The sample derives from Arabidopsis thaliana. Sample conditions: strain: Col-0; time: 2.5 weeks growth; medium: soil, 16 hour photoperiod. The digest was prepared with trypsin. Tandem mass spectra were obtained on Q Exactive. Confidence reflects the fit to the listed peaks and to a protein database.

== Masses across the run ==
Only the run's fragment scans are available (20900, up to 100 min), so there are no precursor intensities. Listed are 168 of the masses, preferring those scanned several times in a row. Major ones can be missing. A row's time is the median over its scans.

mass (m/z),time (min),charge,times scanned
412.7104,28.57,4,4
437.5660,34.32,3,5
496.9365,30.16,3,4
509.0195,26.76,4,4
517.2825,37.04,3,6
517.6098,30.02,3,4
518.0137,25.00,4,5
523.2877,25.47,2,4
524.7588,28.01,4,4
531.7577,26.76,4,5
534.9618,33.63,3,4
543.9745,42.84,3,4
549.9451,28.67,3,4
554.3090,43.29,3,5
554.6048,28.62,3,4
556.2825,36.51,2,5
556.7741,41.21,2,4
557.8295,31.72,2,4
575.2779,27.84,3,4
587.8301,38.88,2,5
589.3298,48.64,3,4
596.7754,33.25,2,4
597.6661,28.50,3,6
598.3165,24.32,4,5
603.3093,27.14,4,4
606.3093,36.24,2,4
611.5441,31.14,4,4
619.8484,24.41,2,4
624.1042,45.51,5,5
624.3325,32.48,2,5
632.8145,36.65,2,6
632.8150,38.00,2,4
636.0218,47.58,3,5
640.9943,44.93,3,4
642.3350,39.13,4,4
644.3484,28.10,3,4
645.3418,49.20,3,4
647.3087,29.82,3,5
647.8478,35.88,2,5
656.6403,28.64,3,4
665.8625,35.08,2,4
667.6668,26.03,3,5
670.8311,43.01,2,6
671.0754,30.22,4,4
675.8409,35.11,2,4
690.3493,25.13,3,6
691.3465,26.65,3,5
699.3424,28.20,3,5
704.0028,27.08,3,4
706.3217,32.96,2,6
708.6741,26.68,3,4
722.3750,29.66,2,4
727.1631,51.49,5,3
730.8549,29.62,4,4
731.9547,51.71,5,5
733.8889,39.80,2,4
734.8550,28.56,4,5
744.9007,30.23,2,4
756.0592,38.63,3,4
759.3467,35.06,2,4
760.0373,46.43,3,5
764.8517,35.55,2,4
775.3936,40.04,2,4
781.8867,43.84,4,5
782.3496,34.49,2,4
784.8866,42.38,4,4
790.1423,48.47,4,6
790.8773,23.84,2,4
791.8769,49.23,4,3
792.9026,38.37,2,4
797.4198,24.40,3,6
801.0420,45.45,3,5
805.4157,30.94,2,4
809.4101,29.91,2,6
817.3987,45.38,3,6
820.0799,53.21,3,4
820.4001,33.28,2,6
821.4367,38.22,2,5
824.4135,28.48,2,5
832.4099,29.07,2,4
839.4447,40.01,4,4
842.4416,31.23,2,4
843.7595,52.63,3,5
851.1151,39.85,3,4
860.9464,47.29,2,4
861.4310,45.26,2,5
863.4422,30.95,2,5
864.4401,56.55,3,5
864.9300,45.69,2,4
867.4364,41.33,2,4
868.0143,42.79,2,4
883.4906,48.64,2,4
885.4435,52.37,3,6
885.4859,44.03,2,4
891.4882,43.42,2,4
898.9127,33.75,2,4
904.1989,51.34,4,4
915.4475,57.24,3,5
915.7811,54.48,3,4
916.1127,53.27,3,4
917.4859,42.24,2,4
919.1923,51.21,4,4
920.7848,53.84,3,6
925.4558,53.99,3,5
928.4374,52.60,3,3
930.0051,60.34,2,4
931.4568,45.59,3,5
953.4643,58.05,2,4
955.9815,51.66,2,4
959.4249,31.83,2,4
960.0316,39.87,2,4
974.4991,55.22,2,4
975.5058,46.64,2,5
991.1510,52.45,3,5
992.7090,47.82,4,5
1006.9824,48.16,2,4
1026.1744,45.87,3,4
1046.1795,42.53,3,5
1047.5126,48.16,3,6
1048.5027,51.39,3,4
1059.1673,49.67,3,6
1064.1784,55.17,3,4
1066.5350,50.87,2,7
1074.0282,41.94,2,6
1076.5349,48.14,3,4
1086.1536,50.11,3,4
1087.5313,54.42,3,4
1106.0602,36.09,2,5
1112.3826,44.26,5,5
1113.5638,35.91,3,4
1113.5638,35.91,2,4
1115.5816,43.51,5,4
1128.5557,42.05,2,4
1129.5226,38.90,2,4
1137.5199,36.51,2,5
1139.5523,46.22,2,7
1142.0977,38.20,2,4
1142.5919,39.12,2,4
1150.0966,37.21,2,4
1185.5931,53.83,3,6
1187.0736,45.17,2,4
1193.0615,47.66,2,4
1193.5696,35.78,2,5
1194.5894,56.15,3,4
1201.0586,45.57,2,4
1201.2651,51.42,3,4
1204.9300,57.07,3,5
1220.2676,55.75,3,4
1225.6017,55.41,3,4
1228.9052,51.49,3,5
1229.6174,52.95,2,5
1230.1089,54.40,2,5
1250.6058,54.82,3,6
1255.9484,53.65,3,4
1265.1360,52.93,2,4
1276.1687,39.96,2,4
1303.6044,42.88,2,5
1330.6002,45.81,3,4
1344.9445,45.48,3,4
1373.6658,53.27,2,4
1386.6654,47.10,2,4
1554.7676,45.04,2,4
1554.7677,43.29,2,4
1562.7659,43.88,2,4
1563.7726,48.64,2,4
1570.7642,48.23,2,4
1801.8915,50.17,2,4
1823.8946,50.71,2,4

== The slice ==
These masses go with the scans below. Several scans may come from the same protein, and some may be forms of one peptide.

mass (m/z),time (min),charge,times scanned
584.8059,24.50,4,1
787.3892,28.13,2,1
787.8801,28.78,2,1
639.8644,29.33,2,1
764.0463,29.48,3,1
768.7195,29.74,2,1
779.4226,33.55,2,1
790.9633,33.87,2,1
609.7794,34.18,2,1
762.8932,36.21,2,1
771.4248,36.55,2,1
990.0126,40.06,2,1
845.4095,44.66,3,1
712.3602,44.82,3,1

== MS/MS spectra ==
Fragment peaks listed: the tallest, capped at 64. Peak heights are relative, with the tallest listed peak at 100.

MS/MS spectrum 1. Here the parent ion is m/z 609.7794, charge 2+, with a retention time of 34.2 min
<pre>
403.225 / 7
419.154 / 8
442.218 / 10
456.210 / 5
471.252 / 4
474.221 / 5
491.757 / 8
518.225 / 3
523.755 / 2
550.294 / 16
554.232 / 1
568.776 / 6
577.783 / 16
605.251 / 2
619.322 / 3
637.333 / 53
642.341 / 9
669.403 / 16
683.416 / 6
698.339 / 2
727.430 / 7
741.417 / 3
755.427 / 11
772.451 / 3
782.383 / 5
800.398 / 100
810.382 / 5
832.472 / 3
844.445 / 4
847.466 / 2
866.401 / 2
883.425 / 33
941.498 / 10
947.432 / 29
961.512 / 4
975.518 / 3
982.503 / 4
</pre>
Fragment ions: 403.23 = y3 | 550.29 = y4 | 637.33 = y5 | 800.40 = y6 | 947.43 = y7 | 474.22 = y7++ | 523.76 = y8++ | 619.32 = y5-H2O | 782.38 = y6-H2O | 442.22 = y7-CH4SO++ | 982.50 = y8-CH4SO | 491.76 = y8-CH4SO++ | 518.23 = b5-CH4SO | 577.78 = p-CH4SO++
Suggested sequence: GDVM(ox)YSFLDR
Chance of being right: 99%
Also possible: none
From: Large ribosomal subunit protein uL5c (RPL5, O04603)
Probably co-isolated: RWADLIKPGSVDIEPK [z=3] - 642.34 = b5 | 755.43 = b6 | 844.45 = y8 | 941.50 = y9

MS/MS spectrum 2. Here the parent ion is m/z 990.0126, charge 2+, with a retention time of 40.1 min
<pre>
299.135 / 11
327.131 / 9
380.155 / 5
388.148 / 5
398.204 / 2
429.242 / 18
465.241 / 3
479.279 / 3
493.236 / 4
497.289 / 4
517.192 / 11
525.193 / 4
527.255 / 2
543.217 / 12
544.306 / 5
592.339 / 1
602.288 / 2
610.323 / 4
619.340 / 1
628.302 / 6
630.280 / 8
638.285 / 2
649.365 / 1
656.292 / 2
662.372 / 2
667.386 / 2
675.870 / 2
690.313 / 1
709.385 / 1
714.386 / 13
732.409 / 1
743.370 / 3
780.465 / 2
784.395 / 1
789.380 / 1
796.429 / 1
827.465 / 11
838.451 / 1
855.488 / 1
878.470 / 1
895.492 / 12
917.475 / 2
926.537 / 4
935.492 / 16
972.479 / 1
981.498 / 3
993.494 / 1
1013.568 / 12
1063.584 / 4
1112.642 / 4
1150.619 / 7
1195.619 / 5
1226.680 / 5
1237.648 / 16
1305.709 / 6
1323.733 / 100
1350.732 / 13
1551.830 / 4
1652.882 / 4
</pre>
Fragment ions: 429.24 = y4 | 714.39 = y7 | 827.47 = y8 | 926.54 = y9 | 1013.57 = y10 | 1112.64 = y11 | 1226.68 = y12 | 1323.73 = y13 | 662.37 = y13++ | 1551.83 = y15 | 1652.88 = y16 | 327.13 = b2 | 543.22 = b4 | 656.29 = b5 | 527.26 = y5-NH3 | 1305.71 = y13-H2O | 525.19 = b4-H2O | 638.29 = b5-H2O | 299.14 = a2 | 628.30 = a5 | 981.50 = p-NH3++ | 398.20 = internal-PNVS
Suggested sequence: YYTDIPNVSVIGIDPNAK
Chance of being right: 99%
Also possible: none
From: Uncharacterized protein F10D13_17 (F10D13_17, Q9C786)

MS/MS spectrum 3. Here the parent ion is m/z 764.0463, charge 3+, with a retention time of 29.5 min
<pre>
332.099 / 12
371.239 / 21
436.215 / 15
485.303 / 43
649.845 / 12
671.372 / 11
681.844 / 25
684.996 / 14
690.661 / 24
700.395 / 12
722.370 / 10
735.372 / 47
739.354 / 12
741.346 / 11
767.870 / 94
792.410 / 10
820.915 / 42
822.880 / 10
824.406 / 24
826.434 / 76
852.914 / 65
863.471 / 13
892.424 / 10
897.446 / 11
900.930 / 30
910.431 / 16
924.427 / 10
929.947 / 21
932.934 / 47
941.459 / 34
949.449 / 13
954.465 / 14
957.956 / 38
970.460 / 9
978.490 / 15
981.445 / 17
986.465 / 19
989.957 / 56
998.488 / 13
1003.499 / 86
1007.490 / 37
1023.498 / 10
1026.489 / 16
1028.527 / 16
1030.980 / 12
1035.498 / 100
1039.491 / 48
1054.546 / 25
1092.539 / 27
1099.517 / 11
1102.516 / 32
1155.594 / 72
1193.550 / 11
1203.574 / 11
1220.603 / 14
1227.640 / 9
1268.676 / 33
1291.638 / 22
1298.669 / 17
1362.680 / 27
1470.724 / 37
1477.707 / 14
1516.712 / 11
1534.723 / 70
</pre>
Fragment ions: 735.37 = y7 | 863.47 = y8 | 978.49 = y9 | 1092.54 = y10 | 1220.60 = y11 | 1291.64 = y12 | 1362.68 = y13 | 681.84 = y13++ | 1477.71 = y14 | 739.35 = y14++ | 1534.72 = y15 | 767.87 = y15++ | 824.41 = y16++ | 852.91 = y17++ | 932.93 = y18++ | 989.96 = y19++ | 1039.49 = y20++ | 671.37 = y7-CH4SO | 1203.57 = y11-NH3 | 1227.64 = y12-CH4SO | 1298.67 = y13-CH4SO | 649.85 = y13-CH4SO++ | 1470.72 = y15-CH4SO | 1516.71 = y15-H2O | 792.41 = y16-CH4SO++ | 820.92 = y17-CH4SO++ | 900.93 = y18-CH4SO++ | 924.43 = y18-NH3++ | 957.96 = y19-CH4SO++ | 981.45 = y19-NH3++ | 1007.49 = y20-CH4SO++ | 1030.98 = y20-NH3++ | 954.47 = b19-H2O++
Suggested sequence: IVVNC(cam)GIGDAAQNDKGLEAAM(ox)K
Chance of being right: 99%
Also possible: none
From: Large ribosomal subunit protein uL5c (RPL5, O04603)
Probably co-isolated: EKITLDPEDPAAVK [z=2] - 700.40 = b6 | 826.43 = y8 | 941.46 = y9 | 1054.55 = y10 | 1155.59 = y11 | 1268.68 = y12

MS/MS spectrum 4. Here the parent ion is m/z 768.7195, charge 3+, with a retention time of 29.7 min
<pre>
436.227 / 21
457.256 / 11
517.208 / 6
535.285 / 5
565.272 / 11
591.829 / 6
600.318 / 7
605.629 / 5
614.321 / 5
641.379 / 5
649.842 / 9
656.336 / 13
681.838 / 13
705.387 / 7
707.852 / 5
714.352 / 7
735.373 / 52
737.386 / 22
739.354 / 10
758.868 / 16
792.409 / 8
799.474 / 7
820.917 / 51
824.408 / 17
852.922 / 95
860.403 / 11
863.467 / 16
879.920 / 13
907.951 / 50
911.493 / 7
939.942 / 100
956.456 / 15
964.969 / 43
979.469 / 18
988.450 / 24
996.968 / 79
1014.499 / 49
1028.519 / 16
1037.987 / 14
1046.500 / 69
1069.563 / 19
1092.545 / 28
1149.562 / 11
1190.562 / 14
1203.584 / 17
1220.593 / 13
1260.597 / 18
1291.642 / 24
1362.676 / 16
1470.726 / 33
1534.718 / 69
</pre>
Against scan 3, this peptide measures about 14.02 Da heavier. Shared peaks include that scan's y11, y12, y13, y13++, y14++, y15, y16++ and y17++. Moved by the same mass, divided by the ion's charge: scan 3's y18++ to 939.94, y19++ to 996.97, y20++ to 1046.50.
Fragment ions: 436.23 = y4 | 565.27 = y5 | 735.37 = y7 | 863.47 = y8 | 1092.55 = y10 | 1220.59 = y11 | 1291.64 = y12 | 1362.68 = y13 | 681.84 = y13++ | 739.35 = y14++ | 1534.72 = y15 | 824.41 = y16++ | 852.92 = y17++ | 939.94 = y18++ | 996.97 = y19++ | 1046.50 = y20++ | 600.32 = b5 | 799.47 = y8-CH4SO | 1203.58 = y11-NH3 | 649.84 = y13-CH4SO++ | 1470.73 = y15-CH4SO | 758.87 = y15-H2O++ | 792.41 = y16-CH4SO++ | 820.92 = y17-CH4SO++ | 964.97 = y19-CH4SO++ | 988.45 = y19-NH3++ | 1014.50 = y20-CH4SO++ | 1037.99 = y20-NH3++
Suggested sequence: IVVNC(pam)GIGDAAQNDKGLEAAM(ox)K
Chance of being right: 90%
Also possible: none
From: Large ribosomal subunit protein uL5c (RPL5, O04603)

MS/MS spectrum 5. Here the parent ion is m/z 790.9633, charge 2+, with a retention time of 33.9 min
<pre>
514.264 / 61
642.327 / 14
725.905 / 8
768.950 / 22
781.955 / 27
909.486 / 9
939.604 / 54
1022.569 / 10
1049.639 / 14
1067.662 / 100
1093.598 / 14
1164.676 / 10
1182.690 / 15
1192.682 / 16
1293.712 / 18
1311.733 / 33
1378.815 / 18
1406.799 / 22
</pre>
Fragment ions: 939.60 = y9 | 1067.66 = y10 | 1182.69 = y11 | 1311.73 = y12 | 514.26 = b4 | 642.33 = b5 | 909.49 = b8 | 1022.57 = b9 | 1093.60 = b10 | 1192.68 = b11 | 1293.71 = b12 | 1406.80 = b13 | 1049.64 = y10-H2O | 1164.68 = y11-H2O | 725.91 = y13-NH3++ | 1378.82 = a13 | 781.96 = p-H2O++
Suggested sequence: IREDQPLGIAVTLR
Chance of being right: 99%
Also possible: none
From: Large ribosomal subunit protein uL5c (RPL5, O04603)

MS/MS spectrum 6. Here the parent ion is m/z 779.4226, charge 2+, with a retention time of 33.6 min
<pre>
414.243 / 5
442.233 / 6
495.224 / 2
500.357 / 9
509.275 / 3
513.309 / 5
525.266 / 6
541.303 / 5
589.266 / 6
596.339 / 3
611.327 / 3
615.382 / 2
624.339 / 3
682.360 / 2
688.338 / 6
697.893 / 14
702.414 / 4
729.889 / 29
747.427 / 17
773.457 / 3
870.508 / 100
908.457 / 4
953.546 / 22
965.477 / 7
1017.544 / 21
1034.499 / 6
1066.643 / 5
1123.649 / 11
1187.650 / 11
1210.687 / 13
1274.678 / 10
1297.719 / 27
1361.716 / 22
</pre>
Fragment ions: 500.36 = y4 | 615.38 = y5 | 702.41 = y6 | 773.46 = y7 | 870.51 = y8 | 1017.54 = y9 | 509.28 = y9++ | 1187.65 = y11 | 1274.68 = y12 | 1361.72 = y13 | 729.89 = y14++ | 541.30 = b6 | 688.34 = b7 | 953.55 = y9-CH4SO | 1123.65 = y11-CH4SO | 1210.69 = y12-CH4SO | 1297.72 = y13-CH4SO | 697.89 = y14-CH4SO++ | 624.34 = b7-CH4SO | 513.31 = a6 | 747.43 = p-CH4SO++ | 442.23 = internal-PSSGL | 589.27 = internal-PSSGLM(ox)
Suggested sequence: VPSSGLM(ox)PASDVLIR
Chance of being right: 99%
Also possible: none
From: ATP-dependent Clp protease proteolytic subunit-related protein 3, chloroplastic (CLPR3, Q8L770)

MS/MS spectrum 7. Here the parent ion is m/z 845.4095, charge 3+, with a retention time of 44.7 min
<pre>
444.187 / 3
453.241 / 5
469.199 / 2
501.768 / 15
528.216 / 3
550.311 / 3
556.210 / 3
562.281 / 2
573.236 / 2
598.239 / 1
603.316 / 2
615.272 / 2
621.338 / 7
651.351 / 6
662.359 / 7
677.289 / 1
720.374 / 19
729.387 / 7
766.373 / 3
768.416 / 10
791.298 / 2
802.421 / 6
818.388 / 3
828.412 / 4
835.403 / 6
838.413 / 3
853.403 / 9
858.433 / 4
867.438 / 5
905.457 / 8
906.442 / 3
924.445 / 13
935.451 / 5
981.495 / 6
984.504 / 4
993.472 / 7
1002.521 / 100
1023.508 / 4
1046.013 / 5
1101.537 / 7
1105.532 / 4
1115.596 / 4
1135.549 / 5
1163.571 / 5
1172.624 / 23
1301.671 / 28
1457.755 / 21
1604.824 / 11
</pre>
Fragment ions: 621.34 = y5 | 768.42 = y6 | 905.46 = y7 | 453.24 = y7++ | 1002.52 = y8 | 501.77 = y8++ | 1115.60 = y9 | 1172.62 = y10 | 1301.67 = y11 | 1457.76 = y13 | 729.39 = y13++ | 1604.82 = y14 | 867.44 = y15++ | 981.50 = y17++ | 1046.01 = y18++ | 444.19 = b3 | 573.24 = b4 | 603.32 = y5-H2O | 984.50 = y8-H2O | 720.37 = y13-H2O++ | 858.43 = y15-H2O++ | 1101.54 = y19-NH3++ | 556.21 = b4-NH3
Suggested sequence: WEQELDEFGVEGIPHFAFLDR
Chance of being right: 99%
Also possible: none
From: Thioredoxin-like protein HCF164, chloroplastic (HCF164, O23166)
Probably co-isolated: LTYTLDEIEGPFEVASDGSVNFK [z=3] - 651.35 = y6 | 766.37 = y7 | 853.40 = y8 | 924.45 = y9 | 1023.51 = y10 | 1135.55 = b10

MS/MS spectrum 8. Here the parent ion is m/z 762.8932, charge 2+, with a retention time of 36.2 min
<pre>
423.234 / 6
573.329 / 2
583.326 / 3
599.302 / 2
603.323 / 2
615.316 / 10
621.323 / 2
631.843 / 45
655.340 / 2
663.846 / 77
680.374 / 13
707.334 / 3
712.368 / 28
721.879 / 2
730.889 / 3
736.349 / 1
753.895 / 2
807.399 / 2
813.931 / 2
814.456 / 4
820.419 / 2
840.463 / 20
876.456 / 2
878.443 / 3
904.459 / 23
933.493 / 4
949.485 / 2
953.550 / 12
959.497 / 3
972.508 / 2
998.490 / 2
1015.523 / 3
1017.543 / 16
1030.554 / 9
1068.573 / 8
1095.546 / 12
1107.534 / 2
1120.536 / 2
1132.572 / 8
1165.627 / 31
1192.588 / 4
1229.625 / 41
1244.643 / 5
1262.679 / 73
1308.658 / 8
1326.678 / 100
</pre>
Fragment ions: 807.40 = y7 | 904.46 = y8 | 1017.54 = y9 | 1132.57 = y10 | 1229.63 = y11 | 615.32 = y11++ | 1326.68 = y12 | 663.85 = y12++ | 712.37 = y13++ | 621.32 = b6 | 840.46 = y8-CH4SO | 953.55 = y9-CH4SO | 1068.57 = y10-CH4SO | 1165.63 = y11-CH4SO | 1262.68 = y12-CH4SO | 1308.66 = y12-H2O | 631.84 = y12-CH4SO++ | 680.37 = y13-CH4SO++ | 730.89 = p-CH4SO++ | 753.90 = p-H2O++
Suggested sequence: TPPPDLPSM(ox)LLDGR
Chance of being right: 99%
Also possible: none
From: ATP-dependent Clp protease proteolytic subunit-related protein 3, chloroplastic (CLPR3, Q8L770)

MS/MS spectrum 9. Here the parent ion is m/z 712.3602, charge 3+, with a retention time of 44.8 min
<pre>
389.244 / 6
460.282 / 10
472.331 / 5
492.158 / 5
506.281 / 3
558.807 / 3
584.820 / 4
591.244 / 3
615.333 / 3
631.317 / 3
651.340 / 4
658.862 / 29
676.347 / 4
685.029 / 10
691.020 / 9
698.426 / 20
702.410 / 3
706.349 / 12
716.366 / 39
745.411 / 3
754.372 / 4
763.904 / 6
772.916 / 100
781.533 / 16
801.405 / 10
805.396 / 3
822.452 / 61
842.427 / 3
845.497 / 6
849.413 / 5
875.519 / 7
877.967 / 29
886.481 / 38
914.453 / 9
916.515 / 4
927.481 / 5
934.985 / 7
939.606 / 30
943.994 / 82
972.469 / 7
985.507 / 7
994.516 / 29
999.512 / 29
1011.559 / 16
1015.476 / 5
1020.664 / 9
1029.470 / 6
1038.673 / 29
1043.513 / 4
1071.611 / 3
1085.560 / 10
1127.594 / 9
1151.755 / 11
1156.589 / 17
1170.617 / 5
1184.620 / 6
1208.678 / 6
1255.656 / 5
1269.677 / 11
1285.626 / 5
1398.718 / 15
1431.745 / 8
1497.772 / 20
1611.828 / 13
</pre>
Fragment ions: 389.24 = y3 | 460.28 = y4 | 702.41 = y6 | 558.81 = y9++ | 615.33 = y10++ | 658.86 = y11++ | 1431.75 = y12 | 716.37 = y12++ | 772.92 = y13++ | 822.45 = y14++ | 886.48 = y15++ | 943.99 = y16++ | 994.52 = y17++ | 591.24 = b5 | 763.90 = y13-H2O++ | 877.97 = y15-NH3++ | 934.99 = y16-H2O++ | 985.51 = y17-H2O++ | 706.35 = p-H2O+++
Suggested sequence: M(ox)TDQVLDSIREELEALEK
Chance of being right: 99%
Also possible: none
From: Peptide deformylase 1B, chloroplastic/mitochondrial (PDF1B, Q9FUZ2)
Probably co-isolated: SWIVGTPLGIIIR [z=2] - 781.53 = y7 | 939.61 = y9 | 1038.67 = y10 | 1151.76 = y11

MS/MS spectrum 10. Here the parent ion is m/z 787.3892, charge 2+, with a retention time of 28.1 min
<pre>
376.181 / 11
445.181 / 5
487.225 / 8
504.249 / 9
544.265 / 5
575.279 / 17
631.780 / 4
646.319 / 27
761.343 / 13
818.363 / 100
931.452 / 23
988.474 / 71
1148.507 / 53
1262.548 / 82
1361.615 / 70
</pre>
Compared with scan 3, this peptide measures about 716.35 Da lighter. Shifted by that mass: that scan's y10 to 376.18 (y3 here), y11 to 504.25 (y4 here), y12 to 575.28 (y5 here), y13 to 646.32 (y6 here), y14 to 761.34 (y7 here).
Fragment ions: 376.18 = y3 | 504.25 = y4 | 575.28 = y5 | 646.32 = y6 | 761.34 = y7 | 818.36 = y8 | 931.45 = y9 | 988.47 = y10 | 1148.51 = y11 | 1262.55 = y12 | 631.78 = y12++ | 1361.62 = y13
Suggested sequence: IVVNC(cam)GIGDAAQNDK
Chance of being right: 99%
Also possible: none
From: Large ribosomal subunit protein uL5c (RPL5, O04603)

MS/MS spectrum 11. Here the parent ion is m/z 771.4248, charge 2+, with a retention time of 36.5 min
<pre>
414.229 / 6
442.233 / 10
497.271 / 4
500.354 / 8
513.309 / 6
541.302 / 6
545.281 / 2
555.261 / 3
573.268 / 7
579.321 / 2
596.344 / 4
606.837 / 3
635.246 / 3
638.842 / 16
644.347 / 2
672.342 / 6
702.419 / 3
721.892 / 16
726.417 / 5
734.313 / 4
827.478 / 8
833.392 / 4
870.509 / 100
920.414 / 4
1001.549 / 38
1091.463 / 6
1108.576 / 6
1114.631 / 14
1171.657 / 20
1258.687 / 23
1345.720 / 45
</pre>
Compared with scan 6, this peptide measures about 16.00 Da lighter. The peaks in common include scan 6's b6, y4, y6 and y8. Shifted by that mass: that scan's b7 to 672.34, y9 to 1001.55, y11 to 1171.66, y12 to 1258.69, y13 to 1345.72.
Fragment ions: 500.35 = y4 | 702.42 = y6 | 870.51 = y8 | 1001.55 = y9 | 1114.63 = y10 | 1171.66 = y11 | 1258.69 = y12 | 1345.72 = y13 | 721.89 = y14++ | 541.30 = b6 | 672.34 = b7 | 513.31 = a6 | 644.35 = a7 | 442.23 = internal-PSSGL
Suggested sequence: VPSSGLMPASDVLIR
Chance of being right: 99%
Also possible: none
From: ATP-dependent Clp protease proteolytic subunit-related protein 3, chloroplastic (CLPR3, Q8L770)

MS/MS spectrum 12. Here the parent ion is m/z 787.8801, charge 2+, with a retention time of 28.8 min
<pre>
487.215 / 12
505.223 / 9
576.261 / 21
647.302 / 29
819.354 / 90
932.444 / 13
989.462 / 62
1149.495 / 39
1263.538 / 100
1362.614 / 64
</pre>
Relative to scan 10, this peptide measures about 0.98 Da heavier. Shifted by that mass: scan 10's y4 to 505.22, y5 to 576.26, y6 to 647.30, y8 to 819.35, y9 to 932.44.
Fragment ions: 505.22 = y4 | 576.26 = y5 | 647.30 = y6 | 819.35 = y8 | 932.44 = y9 | 989.46 = y10 | 1149.50 = y11 | 1263.54 = y12 | 1362.61 = y13 | 487.22 = y4-H2O
Suggested sequence: IVVNC(cam)GIGDAAQN(deam)DK
Chance of being right: 80%
Also possible: IVVNC(cam)GIGDAAQ(deam)NDK (prob. 20%)
From: Large ribosomal subunit protein uL5c (RPL5, O04603)

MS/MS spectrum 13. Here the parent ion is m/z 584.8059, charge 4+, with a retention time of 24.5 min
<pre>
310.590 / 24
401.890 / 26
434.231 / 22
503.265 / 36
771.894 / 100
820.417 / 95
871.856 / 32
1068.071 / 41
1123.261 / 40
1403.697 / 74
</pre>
Fragment ions: 434.23 = y4 | 771.89 = y16++ | 820.42 = y17++ | 503.27 = b5
Suggested sequence: NPPPPPPPPPAKQGSDASAVATDK
Chance of being right: 60%
Also possible: none
From: NAD(P)H-quinone oxidoreductase subunit S, chloroplastic (ndhS, Q9T0A4), if the peptide is right

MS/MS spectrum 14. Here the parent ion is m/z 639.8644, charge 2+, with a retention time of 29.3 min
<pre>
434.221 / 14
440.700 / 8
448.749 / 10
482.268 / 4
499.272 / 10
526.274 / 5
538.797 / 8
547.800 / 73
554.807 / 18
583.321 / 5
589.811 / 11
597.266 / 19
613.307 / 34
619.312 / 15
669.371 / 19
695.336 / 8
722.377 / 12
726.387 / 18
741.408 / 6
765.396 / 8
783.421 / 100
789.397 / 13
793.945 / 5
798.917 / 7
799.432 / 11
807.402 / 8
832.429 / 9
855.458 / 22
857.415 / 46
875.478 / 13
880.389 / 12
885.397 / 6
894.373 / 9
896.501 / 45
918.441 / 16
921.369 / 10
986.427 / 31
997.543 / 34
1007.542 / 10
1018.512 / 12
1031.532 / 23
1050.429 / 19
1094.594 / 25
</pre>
Fragment ions: 526.27 = y4 | 613.31 = y5 | 726.39 = y6 | 783.42 = y7 | 896.50 = y8 | 448.75 = y8++ | 997.54 = y9 | 499.27 = y9++ | 1094.59 = y10 | 547.80 = y10++ | 583.32 = y11++ | 765.40 = y7-H2O | 538.80 = y10-H2O++
Suggested sequence: LAPTIGISVDHR
Chance of being right: 99%
Also possible: none
From: Large ribosomal subunit protein eL13x (RPL13D, Q9FF90)

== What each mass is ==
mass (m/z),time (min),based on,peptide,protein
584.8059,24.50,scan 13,NPPPPPPPPPAKQGSDASAVATDK (uncertain),"ndhS, if the peptide is right"
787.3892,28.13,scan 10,IVVNC(cam)GIGDAAQNDK,RPL5
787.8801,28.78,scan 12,IVVNC(cam)GIGDAAQN(deam)DK (site uncertain),RPL5
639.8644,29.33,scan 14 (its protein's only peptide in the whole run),LAPTIGISVDHR,RPL13D (rests on one peptide)
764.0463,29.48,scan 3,IVVNC(cam)GIGDAAQNDKGLEAAM(ox)K,RPL5
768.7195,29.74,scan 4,IVVNC(pam)GIGDAAQNDKGLEAAM(ox)K,RPL5
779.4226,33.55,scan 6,VPSSGLM(ox)PASDVLIR,CLPR3
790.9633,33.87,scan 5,IREDQPLGIAVTLR,RPL5
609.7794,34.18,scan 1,GDVM(ox)YSFLDR,RPL5
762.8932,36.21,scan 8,TPPPDLPSM(ox)LLDGR,CLPR3
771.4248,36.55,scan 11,VPSSGLMPASDVLIR,CLPR3
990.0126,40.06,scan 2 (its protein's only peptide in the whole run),YYTDIPNVSVIGIDPNAK,Uncharacterized protein F10D13_17 (Q9C786) (rests on one peptide)
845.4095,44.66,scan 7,WEQELDEFGVEGIPHFAFLDR,HCF164
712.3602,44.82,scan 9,M(ox)TDQVLDSIREELEALEK,PDF1B

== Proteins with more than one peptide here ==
- Scans 1, 3, 4, 5, 10 and 12: 4 peptides of Large ribosomal subunit protein uL5c (RPL5, O04603). These scans cover residues 89-110 and 134-157 of its 262 residues.
- Scans 6, 8 and 11: 2 peptides of ATP-dependent Clp protease proteolytic subunit-related protein 3, chloroplastic (CLPR3, Q8L770). These scans cover residues 117-130 and 238-252 of its 330 residues.